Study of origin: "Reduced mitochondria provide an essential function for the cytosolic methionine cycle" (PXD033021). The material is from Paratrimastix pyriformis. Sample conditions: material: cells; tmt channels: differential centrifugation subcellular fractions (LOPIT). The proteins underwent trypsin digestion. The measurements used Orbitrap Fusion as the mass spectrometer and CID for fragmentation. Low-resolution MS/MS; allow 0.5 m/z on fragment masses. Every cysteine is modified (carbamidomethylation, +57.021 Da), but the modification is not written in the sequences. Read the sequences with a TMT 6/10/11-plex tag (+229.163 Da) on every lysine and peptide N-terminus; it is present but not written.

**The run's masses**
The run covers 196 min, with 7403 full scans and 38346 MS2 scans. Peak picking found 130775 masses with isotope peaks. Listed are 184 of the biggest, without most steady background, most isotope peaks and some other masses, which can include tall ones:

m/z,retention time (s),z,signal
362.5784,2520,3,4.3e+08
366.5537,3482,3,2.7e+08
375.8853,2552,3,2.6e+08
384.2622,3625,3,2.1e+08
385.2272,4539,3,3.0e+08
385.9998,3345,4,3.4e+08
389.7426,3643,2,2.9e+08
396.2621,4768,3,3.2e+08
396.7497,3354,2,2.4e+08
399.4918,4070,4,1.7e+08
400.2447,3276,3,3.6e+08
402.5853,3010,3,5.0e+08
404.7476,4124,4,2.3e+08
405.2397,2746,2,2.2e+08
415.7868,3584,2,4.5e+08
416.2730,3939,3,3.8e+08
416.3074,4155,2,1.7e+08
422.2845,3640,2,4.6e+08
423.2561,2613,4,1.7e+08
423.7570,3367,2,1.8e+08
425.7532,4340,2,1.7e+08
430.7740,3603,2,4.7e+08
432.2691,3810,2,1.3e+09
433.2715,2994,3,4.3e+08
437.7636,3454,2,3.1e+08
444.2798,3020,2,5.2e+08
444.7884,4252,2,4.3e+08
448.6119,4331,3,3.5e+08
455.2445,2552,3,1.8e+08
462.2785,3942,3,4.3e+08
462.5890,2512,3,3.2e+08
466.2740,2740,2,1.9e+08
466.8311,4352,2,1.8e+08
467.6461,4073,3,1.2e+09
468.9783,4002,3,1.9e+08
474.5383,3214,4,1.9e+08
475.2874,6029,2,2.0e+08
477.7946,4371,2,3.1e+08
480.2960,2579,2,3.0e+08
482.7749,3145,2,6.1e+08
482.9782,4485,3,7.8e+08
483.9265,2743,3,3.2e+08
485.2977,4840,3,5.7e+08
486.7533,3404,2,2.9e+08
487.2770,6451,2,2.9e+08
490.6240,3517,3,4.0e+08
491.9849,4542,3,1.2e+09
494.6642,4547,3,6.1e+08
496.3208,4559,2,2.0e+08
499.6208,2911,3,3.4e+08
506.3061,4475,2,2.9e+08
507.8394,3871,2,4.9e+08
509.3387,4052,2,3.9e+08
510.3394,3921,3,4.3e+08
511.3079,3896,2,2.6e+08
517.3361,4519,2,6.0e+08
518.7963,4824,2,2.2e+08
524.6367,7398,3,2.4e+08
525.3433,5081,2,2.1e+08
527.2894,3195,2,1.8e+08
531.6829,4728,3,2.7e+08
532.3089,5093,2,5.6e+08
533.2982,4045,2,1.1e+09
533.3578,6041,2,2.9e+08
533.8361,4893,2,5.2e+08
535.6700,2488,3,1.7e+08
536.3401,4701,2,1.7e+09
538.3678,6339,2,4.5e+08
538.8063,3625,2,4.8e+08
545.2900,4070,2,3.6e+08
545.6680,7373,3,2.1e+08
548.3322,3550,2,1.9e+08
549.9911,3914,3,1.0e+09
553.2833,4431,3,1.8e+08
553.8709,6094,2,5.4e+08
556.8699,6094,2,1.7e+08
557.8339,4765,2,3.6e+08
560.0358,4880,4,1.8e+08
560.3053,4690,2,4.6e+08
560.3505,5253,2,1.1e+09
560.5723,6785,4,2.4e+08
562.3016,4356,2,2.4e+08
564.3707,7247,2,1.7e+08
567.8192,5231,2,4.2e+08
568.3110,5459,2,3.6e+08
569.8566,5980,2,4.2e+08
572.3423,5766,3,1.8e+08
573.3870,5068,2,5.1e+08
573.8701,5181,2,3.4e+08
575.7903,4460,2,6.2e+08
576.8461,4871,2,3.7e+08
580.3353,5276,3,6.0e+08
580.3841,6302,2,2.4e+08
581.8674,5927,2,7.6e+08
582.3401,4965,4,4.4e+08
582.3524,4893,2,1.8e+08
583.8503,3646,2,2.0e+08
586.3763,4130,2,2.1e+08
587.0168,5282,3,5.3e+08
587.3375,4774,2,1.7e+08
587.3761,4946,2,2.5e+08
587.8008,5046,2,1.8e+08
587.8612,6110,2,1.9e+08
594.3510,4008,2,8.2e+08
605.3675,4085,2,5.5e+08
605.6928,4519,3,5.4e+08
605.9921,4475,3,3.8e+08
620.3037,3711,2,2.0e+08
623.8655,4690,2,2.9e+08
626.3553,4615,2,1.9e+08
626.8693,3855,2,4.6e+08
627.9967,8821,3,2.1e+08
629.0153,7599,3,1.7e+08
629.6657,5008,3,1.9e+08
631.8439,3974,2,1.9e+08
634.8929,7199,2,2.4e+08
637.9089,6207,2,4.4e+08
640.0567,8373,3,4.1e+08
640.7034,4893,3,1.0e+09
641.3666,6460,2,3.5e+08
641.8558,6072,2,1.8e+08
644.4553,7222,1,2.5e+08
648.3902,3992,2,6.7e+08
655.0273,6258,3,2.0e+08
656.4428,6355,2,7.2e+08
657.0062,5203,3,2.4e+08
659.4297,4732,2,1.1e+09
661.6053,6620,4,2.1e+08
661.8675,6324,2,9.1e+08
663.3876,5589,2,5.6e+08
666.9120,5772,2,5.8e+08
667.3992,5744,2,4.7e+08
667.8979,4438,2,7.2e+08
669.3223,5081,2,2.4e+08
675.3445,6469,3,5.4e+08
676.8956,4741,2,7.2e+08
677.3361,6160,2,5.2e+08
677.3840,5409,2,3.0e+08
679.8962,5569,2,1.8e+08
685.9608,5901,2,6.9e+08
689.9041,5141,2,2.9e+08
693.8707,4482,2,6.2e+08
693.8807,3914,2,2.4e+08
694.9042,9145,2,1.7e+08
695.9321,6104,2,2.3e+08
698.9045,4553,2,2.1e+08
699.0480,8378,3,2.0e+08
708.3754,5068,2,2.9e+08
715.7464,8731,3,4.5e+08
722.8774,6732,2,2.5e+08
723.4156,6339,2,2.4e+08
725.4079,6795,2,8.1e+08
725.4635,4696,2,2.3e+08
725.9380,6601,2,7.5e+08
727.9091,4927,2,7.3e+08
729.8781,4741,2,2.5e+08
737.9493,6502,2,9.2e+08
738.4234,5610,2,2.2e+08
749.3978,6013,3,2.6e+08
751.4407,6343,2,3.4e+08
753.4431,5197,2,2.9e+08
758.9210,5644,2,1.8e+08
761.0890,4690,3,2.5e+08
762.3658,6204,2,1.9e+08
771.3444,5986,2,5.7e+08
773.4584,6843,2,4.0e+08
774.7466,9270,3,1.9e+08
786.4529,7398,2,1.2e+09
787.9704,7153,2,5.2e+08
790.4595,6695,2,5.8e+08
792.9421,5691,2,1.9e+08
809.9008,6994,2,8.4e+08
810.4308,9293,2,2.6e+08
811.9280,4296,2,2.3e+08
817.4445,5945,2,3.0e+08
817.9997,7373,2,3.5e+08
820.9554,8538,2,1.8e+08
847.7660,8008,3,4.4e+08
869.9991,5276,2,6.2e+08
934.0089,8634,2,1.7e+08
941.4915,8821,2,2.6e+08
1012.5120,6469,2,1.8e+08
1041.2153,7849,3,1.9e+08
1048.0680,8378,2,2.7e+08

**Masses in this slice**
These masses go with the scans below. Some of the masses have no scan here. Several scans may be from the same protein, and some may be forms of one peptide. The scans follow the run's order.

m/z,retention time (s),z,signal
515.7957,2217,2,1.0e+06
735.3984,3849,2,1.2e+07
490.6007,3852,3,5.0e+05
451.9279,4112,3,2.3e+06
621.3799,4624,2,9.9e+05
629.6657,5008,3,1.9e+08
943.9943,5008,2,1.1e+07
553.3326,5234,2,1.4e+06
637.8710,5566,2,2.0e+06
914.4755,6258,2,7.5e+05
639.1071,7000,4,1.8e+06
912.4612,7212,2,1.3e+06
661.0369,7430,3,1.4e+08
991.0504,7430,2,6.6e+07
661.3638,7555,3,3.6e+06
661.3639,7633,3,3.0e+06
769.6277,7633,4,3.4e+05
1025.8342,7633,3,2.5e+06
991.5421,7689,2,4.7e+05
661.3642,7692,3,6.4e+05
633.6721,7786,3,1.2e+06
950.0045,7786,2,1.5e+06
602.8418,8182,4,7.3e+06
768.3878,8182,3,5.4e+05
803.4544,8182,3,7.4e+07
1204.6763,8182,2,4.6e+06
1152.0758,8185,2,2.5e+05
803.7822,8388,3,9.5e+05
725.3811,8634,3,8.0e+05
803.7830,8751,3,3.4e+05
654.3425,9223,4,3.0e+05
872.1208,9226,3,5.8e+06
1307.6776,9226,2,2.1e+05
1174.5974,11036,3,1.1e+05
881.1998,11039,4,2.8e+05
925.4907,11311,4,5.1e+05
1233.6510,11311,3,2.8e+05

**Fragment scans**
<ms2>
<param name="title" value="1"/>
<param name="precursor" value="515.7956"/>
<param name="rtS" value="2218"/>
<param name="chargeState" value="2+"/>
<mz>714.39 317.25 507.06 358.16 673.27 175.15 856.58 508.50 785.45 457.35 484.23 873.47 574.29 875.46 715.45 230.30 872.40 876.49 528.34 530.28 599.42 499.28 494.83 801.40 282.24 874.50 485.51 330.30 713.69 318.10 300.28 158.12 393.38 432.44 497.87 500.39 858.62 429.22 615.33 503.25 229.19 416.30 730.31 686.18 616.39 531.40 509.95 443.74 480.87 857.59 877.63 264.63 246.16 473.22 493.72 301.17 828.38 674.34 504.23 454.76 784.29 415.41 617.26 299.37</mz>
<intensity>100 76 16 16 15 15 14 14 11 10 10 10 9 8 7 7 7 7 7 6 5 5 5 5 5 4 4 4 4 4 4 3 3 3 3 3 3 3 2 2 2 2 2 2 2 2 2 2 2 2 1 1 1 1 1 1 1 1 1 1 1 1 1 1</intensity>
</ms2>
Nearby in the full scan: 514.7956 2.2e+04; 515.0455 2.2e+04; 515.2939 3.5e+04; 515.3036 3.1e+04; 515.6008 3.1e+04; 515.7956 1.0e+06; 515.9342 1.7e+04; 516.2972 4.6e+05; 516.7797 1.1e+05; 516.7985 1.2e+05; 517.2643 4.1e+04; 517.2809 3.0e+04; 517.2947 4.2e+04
Peak identities:
- 158.12: y1-NH3
- 175.15: y1
- 229.19: y2-NH3
- 246.16: y2
- 300.28: y3-NH3
- 317.25: y3
- 330.30: a1
- 358.16: b1
- 429.22: a2
- 457.35: b2
- 503.25: y5
- 507.06: precursor-H2O^2
- 528.34: b3
- 574.29: y6
- 599.42: b4
- 673.27: y7
- 674.34: y7 isotope
- 714.39: b5
- 715.45: b5 isotope
- 785.45: b6
- 856.58: b7
- 857.59: b7 isotope
Top hit: QVAADAAR [0.99]
From: AP-2 complex subunit mu (PAPYR_3855, A0ABQ8ULR8)

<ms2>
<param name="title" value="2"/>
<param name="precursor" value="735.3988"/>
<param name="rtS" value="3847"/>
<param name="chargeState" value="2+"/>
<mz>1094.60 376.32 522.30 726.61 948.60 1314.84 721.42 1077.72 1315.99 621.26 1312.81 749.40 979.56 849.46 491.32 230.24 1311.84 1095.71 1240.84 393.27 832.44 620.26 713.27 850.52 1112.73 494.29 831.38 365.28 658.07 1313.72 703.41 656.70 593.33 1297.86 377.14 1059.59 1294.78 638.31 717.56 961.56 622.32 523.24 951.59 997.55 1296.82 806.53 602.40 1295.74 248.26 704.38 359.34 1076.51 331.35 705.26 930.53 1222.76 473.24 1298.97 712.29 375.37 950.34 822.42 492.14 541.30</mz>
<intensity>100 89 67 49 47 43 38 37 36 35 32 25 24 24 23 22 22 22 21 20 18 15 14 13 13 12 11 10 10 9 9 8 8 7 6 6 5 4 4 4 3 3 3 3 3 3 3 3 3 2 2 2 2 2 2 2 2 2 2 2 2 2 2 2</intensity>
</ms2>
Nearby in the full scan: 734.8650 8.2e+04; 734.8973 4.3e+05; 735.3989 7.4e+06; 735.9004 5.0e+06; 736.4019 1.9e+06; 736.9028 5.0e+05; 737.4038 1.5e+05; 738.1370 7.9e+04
Peak identities:
- 359.34: y1-NH3
- 365.28: a1
- 376.32: y1
- 377.14: y1 isotope
- 393.27: b1
- 491.32: y2
- 492.14: y2 isotope
- 494.29: a2
- 522.30: b2
- 523.24: b2 isotope
- 593.33: a3
- 602.40: y3-H2O
- 620.26: y3
- 621.26: b3
- 622.32: b3 isotope
- 703.41: y4-H2O
- 721.42: y4
- 726.61: precursor-H2O^2
- 749.40: b4
- 831.38: y5-H2O
- 832.44: b5-H2O or y5-NH3
- 849.46: y5
- 850.52: b5
- 930.53: y6-H2O
- 948.60: y6
- 951.59: a6
- 961.56: b6-H2O
- 979.56: b6
- 1059.59: y7-H2O
- 1076.51: b7-H2O
- 1077.72: y7
- 1094.60: b7
- 1095.71: b7 isotope
Top hit: YEVQTEDK [0.99]
From: Vault protein inter-alpha-trypsin domain (PAPYR_5583, A0ABQ8ULP1)

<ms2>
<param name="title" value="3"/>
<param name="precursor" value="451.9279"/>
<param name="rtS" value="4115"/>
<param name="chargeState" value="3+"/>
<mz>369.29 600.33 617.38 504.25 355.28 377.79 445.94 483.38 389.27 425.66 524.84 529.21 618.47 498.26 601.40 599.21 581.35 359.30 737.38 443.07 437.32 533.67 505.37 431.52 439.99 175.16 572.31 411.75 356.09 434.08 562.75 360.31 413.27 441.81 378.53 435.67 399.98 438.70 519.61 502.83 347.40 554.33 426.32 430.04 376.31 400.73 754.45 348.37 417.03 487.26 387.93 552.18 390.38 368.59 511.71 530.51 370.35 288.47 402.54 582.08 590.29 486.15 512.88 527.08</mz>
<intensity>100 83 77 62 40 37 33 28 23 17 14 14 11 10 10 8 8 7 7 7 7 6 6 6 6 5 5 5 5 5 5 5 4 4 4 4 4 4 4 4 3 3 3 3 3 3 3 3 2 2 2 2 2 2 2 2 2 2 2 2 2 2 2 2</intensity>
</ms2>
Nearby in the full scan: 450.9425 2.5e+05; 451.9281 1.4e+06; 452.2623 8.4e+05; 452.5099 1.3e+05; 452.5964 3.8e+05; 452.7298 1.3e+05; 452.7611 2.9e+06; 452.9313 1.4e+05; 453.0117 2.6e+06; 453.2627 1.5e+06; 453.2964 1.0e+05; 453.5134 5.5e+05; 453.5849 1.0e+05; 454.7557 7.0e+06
Peak identities:
- 175.16: y1
- 369.29: b5^2
- 377.79: y6^2
- 389.27: y3
- 390.38: y3 isotope
- 413.27: y7^2
- 425.66: b6^2
- 441.81: y8^2
- 445.94: precursor-H2O^3
- 483.38: b7^2
- 487.26: y4-NH3
- 498.26: y9^2
- 504.25: y4
- 505.37: y4 isotope
- 524.84: b8-H2O^2
- 529.21: b3
- 600.33: b4
- 601.40: b4 isotope
- 617.38: y5
- 618.47: y5 isotope
- 737.38: b5
- 754.45: y6
Top hit: ELGAHLDTIR [0.99]
From: Vault protein inter-alpha-trypsin domain (PAPYR_5583, A0ABQ8ULP1)

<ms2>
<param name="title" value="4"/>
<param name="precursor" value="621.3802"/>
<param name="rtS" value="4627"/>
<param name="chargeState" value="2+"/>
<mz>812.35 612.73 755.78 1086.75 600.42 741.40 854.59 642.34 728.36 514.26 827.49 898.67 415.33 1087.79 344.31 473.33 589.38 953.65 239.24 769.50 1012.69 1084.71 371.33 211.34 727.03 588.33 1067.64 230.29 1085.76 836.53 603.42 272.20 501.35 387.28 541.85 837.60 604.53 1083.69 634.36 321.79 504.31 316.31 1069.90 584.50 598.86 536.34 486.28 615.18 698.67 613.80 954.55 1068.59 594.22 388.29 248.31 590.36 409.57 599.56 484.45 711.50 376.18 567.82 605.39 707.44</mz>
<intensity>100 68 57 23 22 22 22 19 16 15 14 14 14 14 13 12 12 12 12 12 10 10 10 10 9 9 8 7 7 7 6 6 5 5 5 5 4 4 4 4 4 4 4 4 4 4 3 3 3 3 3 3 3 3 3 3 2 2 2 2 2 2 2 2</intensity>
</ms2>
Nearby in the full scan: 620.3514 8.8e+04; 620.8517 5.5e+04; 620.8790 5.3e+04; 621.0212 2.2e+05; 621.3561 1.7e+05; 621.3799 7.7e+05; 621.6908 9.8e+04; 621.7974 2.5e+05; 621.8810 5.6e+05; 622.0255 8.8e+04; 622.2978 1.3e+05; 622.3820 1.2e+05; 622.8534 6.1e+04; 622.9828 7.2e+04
Peak identities:
- 272.20: y2-NH3
- 316.31: a1
- 344.31: b1
- 371.33: y3-NH3
- 387.28: a2
- 415.33: b2
- 484.45: y4-NH3
- 486.28: a3
- 501.35: y4
- 514.26: b3
- 600.42: y5
- 612.73: precursor-H2O^2
- 642.34: b4
- 711.50: y6-NH3
- 728.36: y6
- 741.40: b5
- 827.49: y7
- 836.53: b6-H2O
- 854.59: b6
- 898.67: y8
- 953.65: b7
- 954.55: b7 isotope
- 1067.64: b8
- 1068.59: b8 isotope
Top hit: NAVQVLVNR [0.99]
From: Cleavage polyadenylation specificity factor (PAPYR_6886, A0ABQ8UEC4)

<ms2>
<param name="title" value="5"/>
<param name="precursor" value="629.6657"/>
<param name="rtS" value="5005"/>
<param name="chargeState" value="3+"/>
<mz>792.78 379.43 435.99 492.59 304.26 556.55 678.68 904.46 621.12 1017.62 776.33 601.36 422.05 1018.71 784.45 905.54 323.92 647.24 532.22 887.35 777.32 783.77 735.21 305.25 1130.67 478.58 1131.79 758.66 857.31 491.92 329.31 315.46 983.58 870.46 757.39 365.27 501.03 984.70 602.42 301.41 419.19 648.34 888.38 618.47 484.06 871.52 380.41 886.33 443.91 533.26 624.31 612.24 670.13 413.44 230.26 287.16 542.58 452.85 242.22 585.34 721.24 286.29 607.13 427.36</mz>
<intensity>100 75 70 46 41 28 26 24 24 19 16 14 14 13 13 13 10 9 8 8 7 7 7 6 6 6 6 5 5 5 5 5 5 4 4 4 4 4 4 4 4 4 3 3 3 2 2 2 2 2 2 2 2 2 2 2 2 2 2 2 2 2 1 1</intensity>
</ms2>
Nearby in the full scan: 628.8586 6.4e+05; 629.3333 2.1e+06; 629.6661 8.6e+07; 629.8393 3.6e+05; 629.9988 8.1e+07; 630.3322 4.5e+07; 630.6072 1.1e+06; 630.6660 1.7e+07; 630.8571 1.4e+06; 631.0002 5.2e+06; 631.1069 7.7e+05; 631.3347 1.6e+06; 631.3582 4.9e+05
Peak identities:
- 301.41: a1
- 304.26: y2
- 329.31: b1
- 379.43: b4^2
- 419.19: y3
- 435.99: b5^2
- 492.59: b6^2
- 532.22: y4
- 533.26: y4 isotope
- 556.55: b7^2
- 601.36: a3
- 621.12: b8^2 or y10-H2O^2
- 647.24: y5
- 648.34: y5 isotope
- 678.68: b9^2
- 735.21: b10^2
- 757.39: b4
- 776.33: y6
- 777.32: y6 isotope
- 792.78: b11^2
- 870.46: b5
- 871.52: b5 isotope
- 904.46: y7
- 905.54: y7 isotope
- 983.58: b6
- 1017.62: y8
- 1018.71: y8 isotope
- 1130.67: y9
- 1131.79: y9 isotope
Top hit: VYHQLLQEDIDER [0.99]
From: Pyruvate:ferredoxin oxidoreductase (PAPYR_12211, A0ABQ8U3W5)

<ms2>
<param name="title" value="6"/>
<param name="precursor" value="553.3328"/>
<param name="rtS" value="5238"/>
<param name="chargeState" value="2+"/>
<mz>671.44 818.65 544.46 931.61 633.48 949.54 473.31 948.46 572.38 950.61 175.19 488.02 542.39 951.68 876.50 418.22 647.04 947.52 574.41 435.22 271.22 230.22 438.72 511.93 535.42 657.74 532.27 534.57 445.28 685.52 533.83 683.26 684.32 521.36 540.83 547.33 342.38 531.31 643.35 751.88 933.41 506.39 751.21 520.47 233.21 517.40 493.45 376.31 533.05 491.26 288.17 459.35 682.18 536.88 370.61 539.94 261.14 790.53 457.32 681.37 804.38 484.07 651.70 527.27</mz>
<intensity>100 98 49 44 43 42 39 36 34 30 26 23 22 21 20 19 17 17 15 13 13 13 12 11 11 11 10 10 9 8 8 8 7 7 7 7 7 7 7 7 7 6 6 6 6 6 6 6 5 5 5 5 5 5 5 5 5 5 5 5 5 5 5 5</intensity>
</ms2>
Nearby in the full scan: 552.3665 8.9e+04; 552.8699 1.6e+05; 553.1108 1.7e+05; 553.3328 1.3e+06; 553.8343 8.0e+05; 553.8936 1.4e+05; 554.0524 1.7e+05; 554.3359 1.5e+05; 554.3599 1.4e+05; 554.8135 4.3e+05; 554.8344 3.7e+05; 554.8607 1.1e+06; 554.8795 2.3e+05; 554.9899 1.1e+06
Peak identities:
- 175.19: y1
- 271.22: y2-NH3
- 288.17: y2
- 418.22: y3-NH3
- 435.22: y3
- 445.28: a3
- 473.31: b3
- 517.40: y4-NH3
- 534.57: y4
- 544.46: precursor-H2O^2
- 572.38: b4
- 633.48: y5
- 671.44: b5
- 790.53: a6
- 818.65: b6
- 931.61: b7
Top hit: GGEVVFLR [0.99]
From: Ubiquitin-like domain-containing protein (PAPYR_2888, A0ABQ8UT11)

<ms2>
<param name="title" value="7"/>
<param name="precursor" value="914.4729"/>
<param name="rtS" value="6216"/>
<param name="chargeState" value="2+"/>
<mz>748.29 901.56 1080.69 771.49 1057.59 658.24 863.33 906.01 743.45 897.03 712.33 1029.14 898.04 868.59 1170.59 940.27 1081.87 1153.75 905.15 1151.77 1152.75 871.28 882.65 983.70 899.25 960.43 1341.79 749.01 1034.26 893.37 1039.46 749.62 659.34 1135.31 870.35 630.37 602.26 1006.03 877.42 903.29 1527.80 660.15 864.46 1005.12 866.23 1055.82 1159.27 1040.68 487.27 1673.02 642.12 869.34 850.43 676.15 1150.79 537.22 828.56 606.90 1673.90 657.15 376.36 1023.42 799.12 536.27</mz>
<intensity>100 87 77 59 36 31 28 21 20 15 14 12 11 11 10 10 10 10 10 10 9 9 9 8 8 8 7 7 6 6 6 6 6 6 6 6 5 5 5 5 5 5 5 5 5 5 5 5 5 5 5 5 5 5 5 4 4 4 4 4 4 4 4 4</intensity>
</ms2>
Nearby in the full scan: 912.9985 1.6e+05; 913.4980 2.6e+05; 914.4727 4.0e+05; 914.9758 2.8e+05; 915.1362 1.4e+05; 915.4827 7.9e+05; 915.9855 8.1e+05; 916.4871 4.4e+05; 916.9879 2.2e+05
Peak identities:
- 630.37: a5
- 658.24: b5
- 659.34: b5 isotope
- 743.45: a6
- 748.29: y6
- 771.49: b6
- 850.43: b7-H2O
- 863.33: y7
- 864.46: y7 isotope
- 868.59: b7
- 905.15: precursor-H2O^2
- 960.43: y8
- 1039.46: y9-H2O
- 1057.59: y9
- 1080.69: b9
- 1081.87: b9 isotope
- 1170.59: y10
- 1341.79: y12
- 1527.80: y14
Top hit: ASVGNLPPN[Deamidated]GWACVR [0.99]
From: Vault protein inter-alpha-trypsin domain (PAPYR_5583, A0ABQ8ULP1)

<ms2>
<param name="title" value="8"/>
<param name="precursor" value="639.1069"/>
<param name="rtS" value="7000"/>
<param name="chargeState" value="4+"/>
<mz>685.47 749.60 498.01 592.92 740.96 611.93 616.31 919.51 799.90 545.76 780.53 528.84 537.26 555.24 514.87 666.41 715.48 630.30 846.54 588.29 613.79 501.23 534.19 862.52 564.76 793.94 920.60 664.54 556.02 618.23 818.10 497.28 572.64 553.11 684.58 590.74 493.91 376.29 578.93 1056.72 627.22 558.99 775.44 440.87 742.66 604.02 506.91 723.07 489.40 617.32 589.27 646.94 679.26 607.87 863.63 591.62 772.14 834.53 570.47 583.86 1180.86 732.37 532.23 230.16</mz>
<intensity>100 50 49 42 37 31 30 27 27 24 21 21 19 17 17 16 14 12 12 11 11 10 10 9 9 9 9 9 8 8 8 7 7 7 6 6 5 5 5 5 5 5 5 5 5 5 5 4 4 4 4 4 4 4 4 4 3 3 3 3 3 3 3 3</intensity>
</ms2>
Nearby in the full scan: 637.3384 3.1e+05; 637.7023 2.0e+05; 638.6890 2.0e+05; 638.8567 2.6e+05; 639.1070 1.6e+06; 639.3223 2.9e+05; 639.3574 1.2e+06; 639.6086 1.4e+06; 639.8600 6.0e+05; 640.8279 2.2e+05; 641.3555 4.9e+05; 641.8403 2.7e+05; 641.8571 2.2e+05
Peak identities:
- 376.29: y1
- 440.87: y3^2
- 498.01: y4^2
- 501.23: b3
- 528.84: b8^2
- 545.76: y9^3
- 564.76: y10^3
- 583.86: b9-H2O^2
- 588.29: a4
- 592.92: b9^2
- 611.93: y6^2
- 613.79: y11^3
- 616.31: b4
- 617.32: b4 isotope
- 666.41: b10^2
- 685.47: y7^2 or y13^3
- 715.48: b5
- 723.07: b11^2
- 749.60: y8^2
- 780.53: b12^2
- 818.10: y9^2
- 834.53: a6
- 846.54: y10^2
- 862.52: b6
- 919.51: b7
- 920.60: b7 isotope
Top hit: VGDDVFGHQFLDNFKK [0.99]
From: Ribokinase (PAPYR_3661, A0ABQ8URC1)

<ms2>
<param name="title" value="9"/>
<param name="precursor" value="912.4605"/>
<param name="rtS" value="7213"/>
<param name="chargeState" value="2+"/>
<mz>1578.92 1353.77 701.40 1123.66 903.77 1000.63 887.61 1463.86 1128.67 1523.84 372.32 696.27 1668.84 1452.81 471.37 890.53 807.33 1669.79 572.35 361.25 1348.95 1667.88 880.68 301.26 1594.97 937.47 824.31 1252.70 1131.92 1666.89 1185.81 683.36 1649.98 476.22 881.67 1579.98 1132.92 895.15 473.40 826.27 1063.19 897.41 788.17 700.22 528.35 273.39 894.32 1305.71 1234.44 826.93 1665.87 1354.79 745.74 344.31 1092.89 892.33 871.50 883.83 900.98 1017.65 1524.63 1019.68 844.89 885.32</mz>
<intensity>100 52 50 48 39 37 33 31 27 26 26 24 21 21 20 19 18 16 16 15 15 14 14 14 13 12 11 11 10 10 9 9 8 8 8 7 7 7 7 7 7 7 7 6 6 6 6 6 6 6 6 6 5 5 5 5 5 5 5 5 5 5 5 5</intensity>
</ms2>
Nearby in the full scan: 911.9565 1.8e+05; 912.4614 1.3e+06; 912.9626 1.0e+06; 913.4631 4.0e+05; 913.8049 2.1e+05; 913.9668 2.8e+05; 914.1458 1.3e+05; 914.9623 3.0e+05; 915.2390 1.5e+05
Peak identities:
- 273.39: a1
- 301.26: b1
- 361.25: y3
- 372.32: b2
- 471.37: b3
- 476.22: y4
- 572.35: b4
- 683.36: b5-H2O
- 696.27: y6
- 701.40: b5
- 807.33: y7-NH3
- 824.31: y7
- 887.61: b6
- 903.77: precursor-H2O^2
- 937.47: y8
- 1000.63: b7
- 1123.66: y9
- 1128.67: b8
- 1185.81: b9
- 1252.70: y10
- 1348.95: b10
- 1353.77: y11
- 1354.79: y11 isotope
- 1452.81: y12
- 1463.86: b11
- 1523.84: y13
- 1578.92: b12
- 1579.98: b12 isotope
- 1649.98: b13
Top hit: AAVTEWLQGYDDAR [0.99]
From: Pyruvate:ferredoxin oxidoreductase (PAPYR_12211, A0ABQ8U3W5)

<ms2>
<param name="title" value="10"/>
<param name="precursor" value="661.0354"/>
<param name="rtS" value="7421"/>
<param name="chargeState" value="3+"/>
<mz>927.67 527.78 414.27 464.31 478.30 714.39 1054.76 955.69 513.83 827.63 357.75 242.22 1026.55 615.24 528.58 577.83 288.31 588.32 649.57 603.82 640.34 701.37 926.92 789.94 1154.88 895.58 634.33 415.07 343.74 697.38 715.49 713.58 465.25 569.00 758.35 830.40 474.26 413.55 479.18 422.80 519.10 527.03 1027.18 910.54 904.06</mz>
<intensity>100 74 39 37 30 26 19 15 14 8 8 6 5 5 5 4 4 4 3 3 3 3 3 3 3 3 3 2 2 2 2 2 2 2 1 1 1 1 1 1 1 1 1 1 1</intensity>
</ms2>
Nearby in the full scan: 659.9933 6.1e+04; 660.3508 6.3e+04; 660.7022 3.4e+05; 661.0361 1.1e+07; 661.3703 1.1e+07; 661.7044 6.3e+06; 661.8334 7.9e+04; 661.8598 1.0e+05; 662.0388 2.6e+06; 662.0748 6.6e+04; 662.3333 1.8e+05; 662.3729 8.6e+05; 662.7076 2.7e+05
Peak identities:
- 288.31: y2
- 414.27: b6^2
- 464.31: y8^2
- 478.30: b7^2
- 513.83: y9^2
- 527.78: b8^2
- 577.83: y10^2
- 588.32: y5
- 615.24: b4
- 634.33: y11^2
- 701.37: y6
- 714.39: b5
- 715.49: b5 isotope
- 789.94: b13^2
- 827.63: b6
- 927.67: y8
- 955.69: b7
- 1026.55: y9
- 1054.76: b8
- 1154.88: y10
Top hit: AAQDVLQVPELNADLR [0.99]
From: Pyruvate:ferredoxin oxidoreductase (PAPYR_12211, A0ABQ8U3W5)

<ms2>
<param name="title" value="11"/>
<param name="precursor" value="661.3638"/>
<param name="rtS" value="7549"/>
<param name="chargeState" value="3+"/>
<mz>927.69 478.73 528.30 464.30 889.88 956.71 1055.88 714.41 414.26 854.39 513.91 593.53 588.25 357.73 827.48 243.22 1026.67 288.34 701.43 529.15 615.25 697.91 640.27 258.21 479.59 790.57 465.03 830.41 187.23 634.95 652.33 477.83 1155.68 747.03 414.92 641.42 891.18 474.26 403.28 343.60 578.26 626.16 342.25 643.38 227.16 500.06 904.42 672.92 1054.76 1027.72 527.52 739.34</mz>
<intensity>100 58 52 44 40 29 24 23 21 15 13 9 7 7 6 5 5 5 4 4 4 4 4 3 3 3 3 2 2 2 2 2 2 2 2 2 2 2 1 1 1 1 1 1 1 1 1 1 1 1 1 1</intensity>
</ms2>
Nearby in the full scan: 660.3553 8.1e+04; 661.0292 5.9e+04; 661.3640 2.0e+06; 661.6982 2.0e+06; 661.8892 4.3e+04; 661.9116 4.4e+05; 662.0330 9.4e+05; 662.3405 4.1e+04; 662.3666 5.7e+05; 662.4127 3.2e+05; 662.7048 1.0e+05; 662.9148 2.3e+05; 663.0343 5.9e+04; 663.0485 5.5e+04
Peak identities:
- 288.34: y2
- 414.26: b6^2
- 464.30: y8^2
- 478.73: b7^2
- 513.91: y9^2
- 528.30: b8^2
- 588.25: y5
- 615.25: b4
- 634.95: y11^2
- 697.91: b11^2
- 701.43: y6
- 714.41: b5
- 790.57: b13^2
- 827.48: b6
- 830.41: y7
- 927.69: y8
- 956.71: b7
- 1026.67: y9
- 1027.72: y9 isotope
- 1055.88: b8
- 1155.68: y10
Top hit: AAQDVLQ[Deamidated]VPELNADLR [0.40]
From: Pyruvate:ferredoxin oxidoreductase (PAPYR_12211, A0ABQ8U3W5), if the peptide is right

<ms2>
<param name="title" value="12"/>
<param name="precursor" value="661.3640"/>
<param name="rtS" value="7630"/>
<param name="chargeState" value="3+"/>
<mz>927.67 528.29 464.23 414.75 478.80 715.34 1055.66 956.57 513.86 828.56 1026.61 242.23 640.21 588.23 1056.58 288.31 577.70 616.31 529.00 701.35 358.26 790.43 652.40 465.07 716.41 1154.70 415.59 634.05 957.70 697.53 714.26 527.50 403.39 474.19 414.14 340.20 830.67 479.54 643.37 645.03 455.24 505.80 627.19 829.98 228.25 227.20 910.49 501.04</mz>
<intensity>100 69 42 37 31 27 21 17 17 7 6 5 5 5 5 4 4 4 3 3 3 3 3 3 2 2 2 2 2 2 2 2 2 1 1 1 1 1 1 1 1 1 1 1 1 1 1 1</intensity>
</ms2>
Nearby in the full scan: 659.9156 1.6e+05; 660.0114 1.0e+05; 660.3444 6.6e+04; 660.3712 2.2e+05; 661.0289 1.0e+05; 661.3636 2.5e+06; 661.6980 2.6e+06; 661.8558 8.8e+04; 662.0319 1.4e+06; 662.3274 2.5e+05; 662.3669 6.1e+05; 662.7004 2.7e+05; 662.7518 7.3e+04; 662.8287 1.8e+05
Relative to scan 10, this peptide measures about 0.99 Da heavier. Shared peaks include scan 10's y5, y6, y8, y8^2, y9, y9^2, y10 and y10^2.
Peak identities:
- 288.31: y2
- 358.26: b5^2
- 414.75: b6^2
- 464.23: y8^2
- 478.80: b7^2
- 513.86: y9^2
- 528.29: b8^2
- 577.70: y10^2
- 588.23: y5
- 616.31: b4
- 701.35: y6
- 715.34: b5
- 716.41: b5 isotope
- 790.43: b13^2
- 828.56: b6
- 927.67: y8
- 956.57: b7
- 957.70: b7 isotope
- 1026.61: y9
- 1055.66: b8
- 1056.58: b8 isotope
- 1154.70: y10
Top hit: AAQ[Deamidated]DVLQVPELNADLR [0.95]
From: Pyruvate:ferredoxin oxidoreductase (PAPYR_12211, A0ABQ8U3W5)

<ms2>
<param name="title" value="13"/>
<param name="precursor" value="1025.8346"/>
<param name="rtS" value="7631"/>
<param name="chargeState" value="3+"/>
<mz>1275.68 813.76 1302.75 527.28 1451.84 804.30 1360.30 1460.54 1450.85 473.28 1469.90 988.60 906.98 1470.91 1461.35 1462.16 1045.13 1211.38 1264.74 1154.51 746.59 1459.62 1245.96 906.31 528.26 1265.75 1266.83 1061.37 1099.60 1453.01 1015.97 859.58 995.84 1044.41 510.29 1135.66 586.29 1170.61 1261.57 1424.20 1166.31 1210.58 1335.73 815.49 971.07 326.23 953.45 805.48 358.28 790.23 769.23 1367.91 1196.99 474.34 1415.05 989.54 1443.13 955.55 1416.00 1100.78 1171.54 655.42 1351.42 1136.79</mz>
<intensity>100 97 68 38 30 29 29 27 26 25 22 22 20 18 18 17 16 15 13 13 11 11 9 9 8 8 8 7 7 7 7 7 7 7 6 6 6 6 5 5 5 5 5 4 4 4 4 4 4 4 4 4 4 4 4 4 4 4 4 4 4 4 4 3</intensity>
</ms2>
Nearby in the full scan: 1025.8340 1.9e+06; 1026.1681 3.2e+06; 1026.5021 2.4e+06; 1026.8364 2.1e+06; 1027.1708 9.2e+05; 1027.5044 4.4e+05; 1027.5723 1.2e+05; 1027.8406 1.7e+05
Peak identities:
- 326.23: y3-NH3
- 358.28: b1
- 473.28: b2
- 474.34: b2 isotope
- 510.29: y5-NH3
- 527.28: y5
- 528.26: y5 isotope
- 746.59: b4
- 804.30: b11^2
- 813.76: y15^2
- 859.58: b5
- 906.31: y17^2
- 955.55: y8
- 971.07: y18^2
- 988.60: b6
- 989.54: b6 isotope
- 1061.37: b17^2
- 1135.66: b7
- 1136.79: b7 isotope
- 1154.51: b18^2
- 1170.61: y11
- 1171.54: y11 isotope
- 1245.96: y22^2
- 1264.74: b8
- 1265.75: b8 isotope
- 1335.73: b9
- 1450.85: b10
- 1469.90: y14
- 1470.91: y14 isotope
Top hit: QDLCIEFEADRPAMGSAWLEPSPAR [0.99]
From: Vault protein inter-alpha-trypsin domain (PAPYR_5583, A0ABQ8ULP1)

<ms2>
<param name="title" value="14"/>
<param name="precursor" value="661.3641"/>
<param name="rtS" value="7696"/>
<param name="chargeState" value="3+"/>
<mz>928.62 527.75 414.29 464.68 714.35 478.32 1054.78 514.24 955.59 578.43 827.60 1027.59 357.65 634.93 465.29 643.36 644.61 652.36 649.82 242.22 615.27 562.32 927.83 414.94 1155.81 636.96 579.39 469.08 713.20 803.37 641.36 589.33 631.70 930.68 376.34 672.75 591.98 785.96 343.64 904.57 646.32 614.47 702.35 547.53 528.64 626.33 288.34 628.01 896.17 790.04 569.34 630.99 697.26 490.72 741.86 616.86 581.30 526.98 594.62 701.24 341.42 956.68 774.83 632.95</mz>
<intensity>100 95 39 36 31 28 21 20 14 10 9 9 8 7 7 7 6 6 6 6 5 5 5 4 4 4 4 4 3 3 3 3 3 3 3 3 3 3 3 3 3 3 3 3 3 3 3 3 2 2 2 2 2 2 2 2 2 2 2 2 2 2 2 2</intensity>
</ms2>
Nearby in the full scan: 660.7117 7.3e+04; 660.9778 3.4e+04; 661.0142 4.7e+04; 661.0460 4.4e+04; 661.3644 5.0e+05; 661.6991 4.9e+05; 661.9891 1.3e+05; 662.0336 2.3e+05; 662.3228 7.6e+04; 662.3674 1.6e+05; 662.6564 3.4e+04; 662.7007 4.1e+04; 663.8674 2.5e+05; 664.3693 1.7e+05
The same precursor as scan 12. A modification may sit on another residue here, which would move the fragments between the two sites. The peaks in common include scan 12's b6^2, b7^2, y2, y8^2 and y9^2.
Peak identities:
- 288.34: y2
- 414.29: b6^2
- 464.68: y8^2
- 478.32: b7^2
- 514.24: y9^2
- 527.75: b8^2
- 578.43: y10^2
- 589.33: y5
- 615.27: b4
- 634.93: y11^2
- 702.35: y6
- 714.35: b5
- 827.60: b6
- 928.62: y8
- 955.59: b7
- 956.68: b7 isotope
- 1027.59: y9
- 1054.78: b8
- 1155.81: y10
Top hit: AAQDVLQVPELN[Deamidated]ADLR [0.90]
From: Pyruvate:ferredoxin oxidoreductase (PAPYR_12211, A0ABQ8U3W5)

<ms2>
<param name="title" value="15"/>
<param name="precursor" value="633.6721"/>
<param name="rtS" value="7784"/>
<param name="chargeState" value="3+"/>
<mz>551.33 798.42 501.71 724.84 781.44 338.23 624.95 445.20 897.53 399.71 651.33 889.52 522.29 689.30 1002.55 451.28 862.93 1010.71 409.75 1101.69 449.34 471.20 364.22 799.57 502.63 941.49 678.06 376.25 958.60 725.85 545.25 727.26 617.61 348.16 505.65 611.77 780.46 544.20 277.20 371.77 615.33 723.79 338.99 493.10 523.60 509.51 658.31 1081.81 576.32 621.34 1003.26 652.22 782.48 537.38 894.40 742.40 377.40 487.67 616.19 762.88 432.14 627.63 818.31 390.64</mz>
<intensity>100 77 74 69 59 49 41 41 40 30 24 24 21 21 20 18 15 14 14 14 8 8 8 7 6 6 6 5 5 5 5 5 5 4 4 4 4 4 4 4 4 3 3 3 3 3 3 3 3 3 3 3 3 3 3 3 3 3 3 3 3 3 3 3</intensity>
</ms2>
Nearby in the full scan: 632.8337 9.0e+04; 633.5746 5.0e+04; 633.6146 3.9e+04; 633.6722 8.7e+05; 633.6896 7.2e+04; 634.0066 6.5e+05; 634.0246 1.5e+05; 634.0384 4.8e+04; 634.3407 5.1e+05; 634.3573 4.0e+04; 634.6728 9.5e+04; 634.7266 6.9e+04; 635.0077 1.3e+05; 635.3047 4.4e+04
Peak identities:
- 338.23: y2
- 399.71: y6^2
- 409.75: b5^2
- 445.20: b2
- 449.34: y7^2
- 451.28: y3
- 501.71: b7^2
- 522.29: y4
- 551.33: b8^2
- 621.34: y10^2
- 624.95: b9^2
- 651.33: y5
- 652.22: y5 isotope
- 658.31: b4
- 689.30: b10^2
- 724.84: b11^2
- 780.46: y6-H2O
- 781.44: b12^2
- 798.42: y6
- 799.57: y6 isotope
- 862.93: b13^2
- 889.52: b6
- 897.53: y7
- 1002.55: b7
- 1010.71: y8
- 1101.69: b8
Top hit: TNVNCALVFEALYR [0.99]
From: AP-2 complex subunit mu (PAPYR_3855, A0ABQ8ULR8)

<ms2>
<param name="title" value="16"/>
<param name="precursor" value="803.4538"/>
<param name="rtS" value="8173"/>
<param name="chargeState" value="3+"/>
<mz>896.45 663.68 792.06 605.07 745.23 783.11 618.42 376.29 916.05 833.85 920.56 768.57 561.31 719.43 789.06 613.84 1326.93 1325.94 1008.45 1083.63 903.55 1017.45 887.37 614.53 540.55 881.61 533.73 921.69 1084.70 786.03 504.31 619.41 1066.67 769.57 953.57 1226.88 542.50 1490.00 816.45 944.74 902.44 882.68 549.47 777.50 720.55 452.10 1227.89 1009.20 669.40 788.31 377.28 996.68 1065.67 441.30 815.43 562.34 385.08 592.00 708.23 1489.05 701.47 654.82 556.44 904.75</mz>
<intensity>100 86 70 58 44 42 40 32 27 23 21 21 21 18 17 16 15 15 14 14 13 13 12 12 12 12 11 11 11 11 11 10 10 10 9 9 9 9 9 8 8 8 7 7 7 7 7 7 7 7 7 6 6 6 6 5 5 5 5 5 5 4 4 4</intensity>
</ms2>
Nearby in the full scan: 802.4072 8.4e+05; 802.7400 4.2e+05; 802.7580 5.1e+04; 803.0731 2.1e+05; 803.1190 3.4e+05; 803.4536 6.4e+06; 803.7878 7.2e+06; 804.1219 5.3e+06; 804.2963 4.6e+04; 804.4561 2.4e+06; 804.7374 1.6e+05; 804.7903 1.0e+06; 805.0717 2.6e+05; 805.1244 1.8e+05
Peak identities:
- 376.29: y1
- 377.28: y1 isotope
- 441.30: b6^2
- 504.31: y2
- 542.50: y8^2
- 556.44: b3
- 561.31: y3
- 562.34: y3 isotope
- 592.00: y9^2
- 605.07: b9-H2O^2
- 613.84: b9^2
- 618.42: y4
- 619.41: y4 isotope
- 663.68: b10^2
- 669.40: b4
- 701.47: y5-H2O
- 719.43: y5
- 720.55: y5 isotope
- 745.23: b11^2
- 768.57: b5
- 769.57: b5 isotope
- 815.43: y6-H2O
- 816.45: y6-NH3
- 881.61: b6
- 882.68: b6 isotope
- 896.45: b14^2
- 902.44: y7-H2O
- 903.55: y7-NH3
- 920.56: y7
- 921.69: y7 isotope
- 996.68: b7
- 1017.45: b17^2
- 1065.67: y8-H2O
- 1066.67: y8-NH3
- 1083.63: y8
- 1084.70: y8 isotope
- 1226.88: b9
- 1227.89: b9 isotope
- 1325.94: b10
- 1326.93: b10 isotope
- 1489.05: b11
Top hit: LNVLVLDTEVYSNTGGQK [0.99]
From: Pyruvate:ferredoxin oxidoreductase (PAPYR_12211, A0ABQ8U3W5)

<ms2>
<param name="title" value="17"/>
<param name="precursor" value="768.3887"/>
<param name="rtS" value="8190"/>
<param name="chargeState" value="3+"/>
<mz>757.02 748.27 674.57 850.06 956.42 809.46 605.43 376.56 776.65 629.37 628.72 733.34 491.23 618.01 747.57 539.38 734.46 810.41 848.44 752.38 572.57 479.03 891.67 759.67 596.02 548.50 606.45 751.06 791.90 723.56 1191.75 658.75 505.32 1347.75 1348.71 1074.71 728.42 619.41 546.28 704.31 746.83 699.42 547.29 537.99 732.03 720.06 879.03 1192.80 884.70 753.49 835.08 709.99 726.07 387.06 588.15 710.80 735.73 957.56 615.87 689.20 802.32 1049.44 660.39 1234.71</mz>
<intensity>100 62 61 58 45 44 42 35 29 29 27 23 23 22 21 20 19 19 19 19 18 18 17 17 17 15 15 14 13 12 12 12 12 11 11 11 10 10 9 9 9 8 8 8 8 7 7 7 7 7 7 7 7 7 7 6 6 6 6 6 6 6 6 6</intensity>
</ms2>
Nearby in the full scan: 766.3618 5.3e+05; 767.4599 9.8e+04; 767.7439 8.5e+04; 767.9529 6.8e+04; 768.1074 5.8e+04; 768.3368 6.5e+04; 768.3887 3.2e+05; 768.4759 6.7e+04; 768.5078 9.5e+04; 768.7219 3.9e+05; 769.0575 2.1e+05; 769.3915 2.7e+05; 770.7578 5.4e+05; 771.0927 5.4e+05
Peak identities:
- 376.56: y1 or y4^2
- 479.03: y6^2
- 491.23: y2
- 537.99: b8^2
- 605.43: y3
- 606.45: y3 isotope
- 618.01: b9^2
- 674.57: b10^2
- 728.42: y10^2
- 733.34: b5
- 748.27: b11^2
- 752.38: y4
- 753.49: y4 isotope
- 776.65: b12^2
- 809.46: y5
- 810.41: y5 isotope
- 848.44: b6
- 850.06: b13^2
- 956.42: y6
- 957.56: y6 isotope
- 1074.71: b8
- 1234.71: b9
- 1347.75: b10
- 1348.71: b10 isotope
Top hit: VM[Oxidation]LSGDPECIFGFNDK [0.99]
From: AP-2 complex subunit mu (PAPYR_3855, A0ABQ8ULR8)

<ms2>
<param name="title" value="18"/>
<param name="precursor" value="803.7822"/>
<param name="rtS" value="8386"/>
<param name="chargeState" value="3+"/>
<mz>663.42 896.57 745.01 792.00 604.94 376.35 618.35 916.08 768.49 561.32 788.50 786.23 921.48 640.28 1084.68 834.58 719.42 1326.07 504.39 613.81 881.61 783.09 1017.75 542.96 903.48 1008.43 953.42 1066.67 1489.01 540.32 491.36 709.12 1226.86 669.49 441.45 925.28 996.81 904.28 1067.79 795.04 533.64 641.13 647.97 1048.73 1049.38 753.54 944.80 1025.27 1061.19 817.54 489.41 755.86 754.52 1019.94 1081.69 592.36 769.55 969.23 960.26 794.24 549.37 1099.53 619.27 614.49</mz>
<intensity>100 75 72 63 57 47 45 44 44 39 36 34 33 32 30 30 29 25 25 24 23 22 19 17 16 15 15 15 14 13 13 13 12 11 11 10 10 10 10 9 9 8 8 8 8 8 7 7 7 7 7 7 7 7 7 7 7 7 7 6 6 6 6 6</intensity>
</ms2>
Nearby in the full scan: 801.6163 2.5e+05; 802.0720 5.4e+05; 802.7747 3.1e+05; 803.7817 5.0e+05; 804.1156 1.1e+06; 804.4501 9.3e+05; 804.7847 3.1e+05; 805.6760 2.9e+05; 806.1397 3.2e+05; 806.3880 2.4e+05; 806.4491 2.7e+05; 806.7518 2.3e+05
Compared with scan 16, the neutral mass is about 0.99 Da heavier. Recurring here: that scan's b17^2, y1, y2, y3, y4, y5, y8^2 and y9^2.
Peak identities:
- 376.35: y1
- 441.45: b6^2
- 504.39: y2
- 542.96: y8^2
- 549.37: b8^2
- 561.32: y3
- 592.36: y9^2
- 604.94: b9-H2O^2
- 613.81: b9^2
- 618.35: y4
- 619.27: y4 isotope
- 647.97: y10-H2O^2
- 663.42: b10^2
- 669.49: b4
- 719.42: y5
- 745.01: b11^2
- 755.86: y12-H2O^2
- 768.49: b5
- 769.55: b5 isotope
- 788.50: b12^2
- 817.54: y6-NH3
- 834.58: y6
- 881.61: b6
- 896.57: b14^2
- 903.48: y7-H2O
- 904.28: y7-H2O isotope
- 916.08: b15-H2O^2
- 921.48: y7
- 925.28: b15^2
- 953.42: b16^2
- 1017.75: b17^2
- 1025.27: y17-H2O^2
- 1084.68: y8
- 1226.86: b9
- 1489.01: b11
Top hit: LNVLVLDTEVYSN[Deamidated]TGGQK [0.98]
From: Pyruvate:ferredoxin oxidoreductase (PAPYR_12211, A0ABQ8U3W5)

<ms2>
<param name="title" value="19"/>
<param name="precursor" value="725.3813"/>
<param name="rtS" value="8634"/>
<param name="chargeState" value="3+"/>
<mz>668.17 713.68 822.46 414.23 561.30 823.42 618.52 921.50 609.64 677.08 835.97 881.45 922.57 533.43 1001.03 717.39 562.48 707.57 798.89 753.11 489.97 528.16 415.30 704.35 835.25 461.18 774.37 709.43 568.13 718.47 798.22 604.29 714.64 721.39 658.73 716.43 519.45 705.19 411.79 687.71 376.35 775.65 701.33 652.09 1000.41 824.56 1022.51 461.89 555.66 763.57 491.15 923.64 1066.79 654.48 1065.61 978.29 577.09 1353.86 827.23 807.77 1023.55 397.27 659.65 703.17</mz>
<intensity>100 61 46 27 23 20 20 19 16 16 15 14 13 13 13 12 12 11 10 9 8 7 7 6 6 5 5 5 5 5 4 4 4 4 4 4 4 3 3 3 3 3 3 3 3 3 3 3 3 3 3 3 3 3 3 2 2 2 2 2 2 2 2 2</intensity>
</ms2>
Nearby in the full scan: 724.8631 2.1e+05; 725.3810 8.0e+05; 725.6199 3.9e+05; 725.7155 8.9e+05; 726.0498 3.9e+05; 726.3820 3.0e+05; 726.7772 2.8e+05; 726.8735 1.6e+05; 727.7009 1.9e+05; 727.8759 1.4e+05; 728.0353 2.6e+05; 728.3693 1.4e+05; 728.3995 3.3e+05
Peak identities:
- 397.27: y4-NH3
- 411.79: y7^2
- 414.23: y4
- 415.30: y4 isotope
- 489.97: b7^2
- 533.43: b8^2
- 561.30: y5
- 604.29: b3
- 618.52: b10-H2O^2 or y12-H2O^2
- 668.17: b11-H2O^2
- 677.08: b11^2
- 704.35: y6-NH3
- 717.39: b4
- 721.39: y6
- 774.37: b5
- 798.89: b13-H2O^2 or b13-NH3^2
- 822.46: y7
- 823.42: y7 isotope
- 921.50: b6 or y8
- 1022.51: y9
- 1023.55: y9 isotope
- 1065.61: b8
Top hit: FNIIGFGSSTVTCFPAAR [0.99]
From: Vault protein inter-alpha-trypsin domain (PAPYR_5583, A0ABQ8ULP1)

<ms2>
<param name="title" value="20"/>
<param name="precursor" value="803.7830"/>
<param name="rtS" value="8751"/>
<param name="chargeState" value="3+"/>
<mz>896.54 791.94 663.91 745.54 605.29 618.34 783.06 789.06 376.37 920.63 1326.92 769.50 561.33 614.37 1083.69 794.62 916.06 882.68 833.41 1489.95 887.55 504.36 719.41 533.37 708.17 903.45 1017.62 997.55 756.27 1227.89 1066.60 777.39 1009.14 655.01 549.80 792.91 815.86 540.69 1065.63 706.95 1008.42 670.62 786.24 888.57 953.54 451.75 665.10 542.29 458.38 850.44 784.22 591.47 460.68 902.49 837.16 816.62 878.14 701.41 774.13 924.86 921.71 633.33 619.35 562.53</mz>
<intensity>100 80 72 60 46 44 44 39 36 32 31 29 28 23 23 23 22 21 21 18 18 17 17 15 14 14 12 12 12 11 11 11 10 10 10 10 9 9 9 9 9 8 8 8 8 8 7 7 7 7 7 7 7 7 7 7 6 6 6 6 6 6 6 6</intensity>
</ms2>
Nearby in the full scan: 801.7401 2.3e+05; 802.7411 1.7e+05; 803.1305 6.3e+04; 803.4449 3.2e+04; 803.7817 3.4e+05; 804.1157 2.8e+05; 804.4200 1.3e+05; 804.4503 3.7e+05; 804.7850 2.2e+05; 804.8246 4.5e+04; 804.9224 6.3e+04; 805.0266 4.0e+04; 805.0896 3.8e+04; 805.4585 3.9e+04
The same precursor as scan 18, but 6 min later. A modification may sit on another residue here, which would move the fragments between the two sites. The peaks in common include that scan's b14^2, b16^2, b17^2, y1, y2, y3, y4 and y5.
Peak identities:
- 376.37: y1
- 458.38: b2
- 504.36: y2
- 542.29: y8^2
- 561.33: y3
- 562.53: y3 isotope
- 605.29: b9-H2O^2
- 614.37: b9^2
- 618.34: y4
- 619.35: y4 isotope
- 655.01: b10-H2O^2
- 663.91: b10^2
- 670.62: b4
- 701.41: y5-H2O
- 706.95: y11^2
- 719.41: y5
- 745.54: b11^2
- 769.50: b5
- 789.06: b12^2
- 833.41: y6
- 837.16: b13-H2O^2
- 882.68: b6
- 887.55: b14-H2O^2
- 896.54: b14^2
- 902.49: y7-H2O
- 903.45: y7-NH3
- 916.06: b15-H2O^2
- 920.63: y7
- 921.71: y7 isotope
- 953.54: b16^2
- 997.55: b7
- 1017.62: b17^2
- 1065.63: y8-H2O
- 1066.60: y8-NH3
- 1083.69: y8
- 1227.89: b9
- 1326.92: b10
- 1489.95: b11
Top hit: LN[Deamidated]VLVLDTEVYSNTGGQK [0.95]
From: Pyruvate:ferredoxin oxidoreductase (PAPYR_12211, A0ABQ8U3W5)

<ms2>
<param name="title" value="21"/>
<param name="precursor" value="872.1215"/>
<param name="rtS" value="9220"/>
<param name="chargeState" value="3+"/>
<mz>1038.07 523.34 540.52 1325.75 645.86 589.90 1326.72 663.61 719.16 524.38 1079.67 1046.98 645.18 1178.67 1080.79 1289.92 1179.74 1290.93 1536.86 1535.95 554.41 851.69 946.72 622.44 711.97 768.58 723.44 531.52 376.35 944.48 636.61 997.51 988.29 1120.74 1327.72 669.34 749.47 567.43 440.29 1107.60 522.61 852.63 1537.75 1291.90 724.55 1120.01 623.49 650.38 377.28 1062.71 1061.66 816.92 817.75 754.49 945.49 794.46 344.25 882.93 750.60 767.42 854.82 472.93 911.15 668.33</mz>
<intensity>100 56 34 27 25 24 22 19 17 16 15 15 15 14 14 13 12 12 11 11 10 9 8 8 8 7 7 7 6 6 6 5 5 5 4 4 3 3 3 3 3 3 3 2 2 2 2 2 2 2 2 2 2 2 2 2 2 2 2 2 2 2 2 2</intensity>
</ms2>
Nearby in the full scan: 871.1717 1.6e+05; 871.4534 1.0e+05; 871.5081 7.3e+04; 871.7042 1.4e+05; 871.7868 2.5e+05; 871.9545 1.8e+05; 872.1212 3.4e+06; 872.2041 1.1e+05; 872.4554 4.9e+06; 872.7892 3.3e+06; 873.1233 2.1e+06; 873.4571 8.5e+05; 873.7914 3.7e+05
Peak identities:
- 376.35: y1
- 377.28: y1 isotope
- 523.34: y2
- 524.38: y2 isotope
- 540.52: b3
- 554.41: b7^2
- 589.90: b8^2
- 622.44: y3
- 623.49: y3 isotope
- 636.61: y10-H2O^2
- 645.86: y10^2
- 663.61: b9^2
- 669.34: b4
- 711.97: b10^2
- 719.16: y11^2
- 723.44: y4
- 724.55: y4 isotope
- 768.58: b11^2
- 851.69: y6
- 852.63: y6 isotope
- 944.48: b6
- 945.49: b6 isotope
- 946.72: b15^2
- 988.29: b16-H2O^2
- 1038.07: y16^2
- 1046.98: b17^2
- 1079.67: y8
- 1107.60: b7
- 1178.67: b8
- 1179.74: b8 isotope
- 1289.92: y10
- 1290.93: y10 isotope
- 1325.75: b9
- 1326.72: b9 isotope
- 1535.95: b11
- 1536.86: b11 isotope
Top hit: NPVECDYAFPLPMGATVFK [0.99]
From: Vault protein inter-alpha-trypsin domain (PAPYR_5583, A0ABQ8ULP1)

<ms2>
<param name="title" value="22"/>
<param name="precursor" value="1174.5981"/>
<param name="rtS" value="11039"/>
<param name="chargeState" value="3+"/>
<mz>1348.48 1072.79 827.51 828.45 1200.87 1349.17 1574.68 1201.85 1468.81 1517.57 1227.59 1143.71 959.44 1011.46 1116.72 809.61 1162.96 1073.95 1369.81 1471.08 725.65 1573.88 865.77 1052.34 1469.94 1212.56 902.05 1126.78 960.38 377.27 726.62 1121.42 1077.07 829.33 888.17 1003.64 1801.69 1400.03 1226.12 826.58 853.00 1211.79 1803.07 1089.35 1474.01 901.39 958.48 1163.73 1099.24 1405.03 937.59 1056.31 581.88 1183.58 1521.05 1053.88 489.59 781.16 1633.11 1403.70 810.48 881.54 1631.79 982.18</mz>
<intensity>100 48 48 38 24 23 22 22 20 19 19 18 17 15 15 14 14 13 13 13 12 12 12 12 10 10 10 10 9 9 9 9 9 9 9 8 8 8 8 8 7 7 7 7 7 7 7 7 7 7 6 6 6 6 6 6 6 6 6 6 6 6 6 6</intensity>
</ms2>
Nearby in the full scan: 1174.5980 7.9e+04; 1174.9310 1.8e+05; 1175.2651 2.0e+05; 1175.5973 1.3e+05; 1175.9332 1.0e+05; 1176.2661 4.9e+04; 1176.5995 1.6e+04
Peak identities:
- 489.59: y2
- 809.61: b5 or y5-H2O
- 827.51: y5
- 1011.46: b7
- 1072.79: y7
- 1073.95: y7 isotope
- 1077.07: y17^2
- 1126.78: y8-NH3
- 1143.71: y8
- 1200.87: y9
- 1201.85: y9 isotope
- 1211.79: b9
- 1212.56: y20^2
- 1348.48: b23^2
- 1369.81: b11
- 1468.81: b12
- 1469.94: b12 isotope
- 1474.01: y11
- 1517.57: b26^2
- 1573.88: b27^2
- 1631.79: b13
Top hit: DLGMYAMSLGTVYVASCCLGANMPQLLK [0.99]
From: Pyruvate:ferredoxin oxidoreductase (PAPYR_12211, A0ABQ8U3W5)

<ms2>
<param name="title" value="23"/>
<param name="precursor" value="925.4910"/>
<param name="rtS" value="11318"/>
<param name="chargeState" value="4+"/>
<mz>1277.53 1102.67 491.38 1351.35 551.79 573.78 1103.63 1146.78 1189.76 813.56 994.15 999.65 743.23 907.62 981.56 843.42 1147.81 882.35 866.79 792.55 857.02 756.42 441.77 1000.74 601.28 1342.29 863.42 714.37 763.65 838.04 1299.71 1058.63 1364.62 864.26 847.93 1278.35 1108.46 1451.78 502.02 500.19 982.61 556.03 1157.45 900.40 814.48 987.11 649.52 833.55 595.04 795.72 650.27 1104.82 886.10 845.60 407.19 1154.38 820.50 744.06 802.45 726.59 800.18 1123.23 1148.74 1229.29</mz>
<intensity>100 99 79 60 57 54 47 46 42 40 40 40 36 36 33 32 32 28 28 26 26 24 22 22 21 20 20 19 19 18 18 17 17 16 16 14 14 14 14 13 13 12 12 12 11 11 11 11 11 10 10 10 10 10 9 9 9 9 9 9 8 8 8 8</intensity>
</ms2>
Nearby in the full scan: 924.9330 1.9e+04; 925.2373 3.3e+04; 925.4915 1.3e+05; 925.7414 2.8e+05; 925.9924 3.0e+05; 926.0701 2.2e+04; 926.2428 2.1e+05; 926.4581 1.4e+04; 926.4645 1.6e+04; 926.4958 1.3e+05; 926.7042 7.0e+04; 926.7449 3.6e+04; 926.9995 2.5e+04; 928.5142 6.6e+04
Peak identities:
- 551.79: y9^2
- 601.28: b5
- 649.52: y5
- 714.37: b6
- 813.56: b7
- 814.48: b7 isotope
- 994.15: y17^2
- 999.65: b9
- 1000.74: b9 isotope
- 1058.63: y18^2
- 1102.67: y9
- 1103.63: y9 isotope
- 1146.78: b10
- 1147.81: b10 isotope
- 1189.76: y10
- 1277.53: y22^2
Top hit: GTAAALVSVFPQIVEEPDLDDLSPEINFIVDR [0.90]
From: Vault protein inter-alpha-trypsin domain (PAPYR_5583, A0ABQ8ULP1)

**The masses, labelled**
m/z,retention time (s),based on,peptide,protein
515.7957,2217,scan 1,QVAADAAR,AP-2 complex subunit mu (A0ABQ8ULR8)
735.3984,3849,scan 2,YEVQTEDK,Vault protein inter-alpha-trypsin domain (A0ABQ8ULP1)
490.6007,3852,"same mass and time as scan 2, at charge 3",YEVQTEDK,Vault protein inter-alpha-trypsin domain (A0ABQ8ULP1)
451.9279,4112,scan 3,ELGAHLDTIR,Vault protein inter-alpha-trypsin domain (A0ABQ8ULP1)
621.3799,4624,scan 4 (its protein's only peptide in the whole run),NAVQVLVNR,Cleavage polyadenylation specificity factor (A0ABQ8UEC4) (rests on one peptide)
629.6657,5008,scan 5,VYHQLLQEDIDER,Pyruvate:ferredoxin oxidoreductase (A0ABQ8U3W5)
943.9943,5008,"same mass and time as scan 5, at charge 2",VYHQLLQEDIDER,Pyruvate:ferredoxin oxidoreductase (A0ABQ8U3W5)
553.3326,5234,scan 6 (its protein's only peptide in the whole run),GGEVVFLR,Ubiquitin-like domain-containing protein (A0ABQ8UT11) (rests on one peptide)
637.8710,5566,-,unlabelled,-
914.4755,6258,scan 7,ASVGNLPPN[Deamidated]GWACVR,Vault protein inter-alpha-trypsin domain (A0ABQ8ULP1)
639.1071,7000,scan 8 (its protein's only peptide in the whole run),VGDDVFGHQFLDNFKK,Ribokinase (A0ABQ8URC1) (rests on one peptide)
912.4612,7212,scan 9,AAVTEWLQGYDDAR,Pyruvate:ferredoxin oxidoreductase (A0ABQ8U3W5)
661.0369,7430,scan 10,AAQDVLQVPELNADLR,Pyruvate:ferredoxin oxidoreductase (A0ABQ8U3W5)
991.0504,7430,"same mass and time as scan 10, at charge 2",AAQDVLQVPELNADLR,Pyruvate:ferredoxin oxidoreductase (A0ABQ8U3W5)
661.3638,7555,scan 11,AAQDVLQ[Deamidated]VPELNADLR (only a guess),"Pyruvate:ferredoxin oxidoreductase (A0ABQ8U3W5), if the peptide is right"
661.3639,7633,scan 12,AAQ[Deamidated]DVLQVPELNADLR,Pyruvate:ferredoxin oxidoreductase (A0ABQ8U3W5)
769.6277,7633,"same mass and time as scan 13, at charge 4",QDLCIEFEADRPAMGSAWLEPSPAR,Vault protein inter-alpha-trypsin domain (A0ABQ8ULP1)
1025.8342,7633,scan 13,QDLCIEFEADRPAMGSAWLEPSPAR,Vault protein inter-alpha-trypsin domain (A0ABQ8ULP1)
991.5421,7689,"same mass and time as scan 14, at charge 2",AAQDVLQVPELN[Deamidated]ADLR,Pyruvate:ferredoxin oxidoreductase (A0ABQ8U3W5)
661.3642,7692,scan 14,AAQDVLQVPELN[Deamidated]ADLR,Pyruvate:ferredoxin oxidoreductase (A0ABQ8U3W5)
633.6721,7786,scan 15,TNVNCALVFEALYR,AP-2 complex subunit mu (A0ABQ8ULR8)
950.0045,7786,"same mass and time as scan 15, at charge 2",TNVNCALVFEALYR,AP-2 complex subunit mu (A0ABQ8ULR8)
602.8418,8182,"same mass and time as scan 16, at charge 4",LNVLVLDTEVYSNTGGQK,Pyruvate:ferredoxin oxidoreductase (A0ABQ8U3W5)
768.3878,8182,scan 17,VM[Oxidation]LSGDPECIFGFNDK,AP-2 complex subunit mu (A0ABQ8ULR8)
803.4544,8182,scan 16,LNVLVLDTEVYSNTGGQK,Pyruvate:ferredoxin oxidoreductase (A0ABQ8U3W5)
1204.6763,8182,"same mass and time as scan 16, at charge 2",LNVLVLDTEVYSNTGGQK,Pyruvate:ferredoxin oxidoreductase (A0ABQ8U3W5)
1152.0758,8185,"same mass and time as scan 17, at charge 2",VM[Oxidation]LSGDPECIFGFNDK,AP-2 complex subunit mu (A0ABQ8ULR8)
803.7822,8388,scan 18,LNVLVLDTEVYSN[Deamidated]TGGQK,Pyruvate:ferredoxin oxidoreductase (A0ABQ8U3W5)
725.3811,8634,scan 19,FNIIGFGSSTVTCFPAAR,Vault protein inter-alpha-trypsin domain (A0ABQ8ULP1)
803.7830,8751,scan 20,LN[Deamidated]VLVLDTEVYSNTGGQK,Pyruvate:ferredoxin oxidoreductase (A0ABQ8U3W5)
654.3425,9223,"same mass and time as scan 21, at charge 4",NPVECDYAFPLPMGATVFK,Vault protein inter-alpha-trypsin domain (A0ABQ8ULP1)
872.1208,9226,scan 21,NPVECDYAFPLPMGATVFK,Vault protein inter-alpha-trypsin domain (A0ABQ8ULP1)
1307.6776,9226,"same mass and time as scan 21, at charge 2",NPVECDYAFPLPMGATVFK,Vault protein inter-alpha-trypsin domain (A0ABQ8ULP1)
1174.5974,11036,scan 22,DLGMYAMSLGTVYVASCCLGANMPQLLK,Pyruvate:ferredoxin oxidoreductase (A0ABQ8U3W5)
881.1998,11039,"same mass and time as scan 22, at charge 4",DLGMYAMSLGTVYVASCCLGANMPQLLK,Pyruvate:ferredoxin oxidoreductase (A0ABQ8U3W5)
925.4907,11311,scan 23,GTAAALVSVFPQIVEEPDLDDLSPEINFIVDR,Vault protein inter-alpha-trypsin domain (A0ABQ8ULP1)
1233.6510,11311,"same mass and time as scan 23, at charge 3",GTAAALVSVFPQIVEEPDLDDLSPEINFIVDR,Vault protein inter-alpha-trypsin domain (A0ABQ8ULP1)

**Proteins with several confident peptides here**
- Scans 1, 15 and 17: 3 peptides of AP-2 complex subunit mu (PAPYR_3855, A0ABQ8ULR8). These scans cover residues 70-83, 197-212 and 220-227 of its 499 residues.
- Scans 2, 3, 7, 13, 19, 21 and 23: 7 peptides of Vault protein inter-alpha-trypsin domain (PAPYR_5583, A0ABQ8ULP1). These scans cover residues 58-84, 123-137, 143-152, 225-281 and 310-327 of its 975 residues.
- Scans 5, 9, 10, 12, 14, 16, 18, 20 and 22: 5 peptides of Pyruvate:ferredoxin oxidoreductase (PAPYR_12211, A0ABQ8U3W5). These scans cover residues 1617-1646, 1712-1729, 1752-1779 and 1804-1816 of its 1870 residues. Scan 11 may belong here too.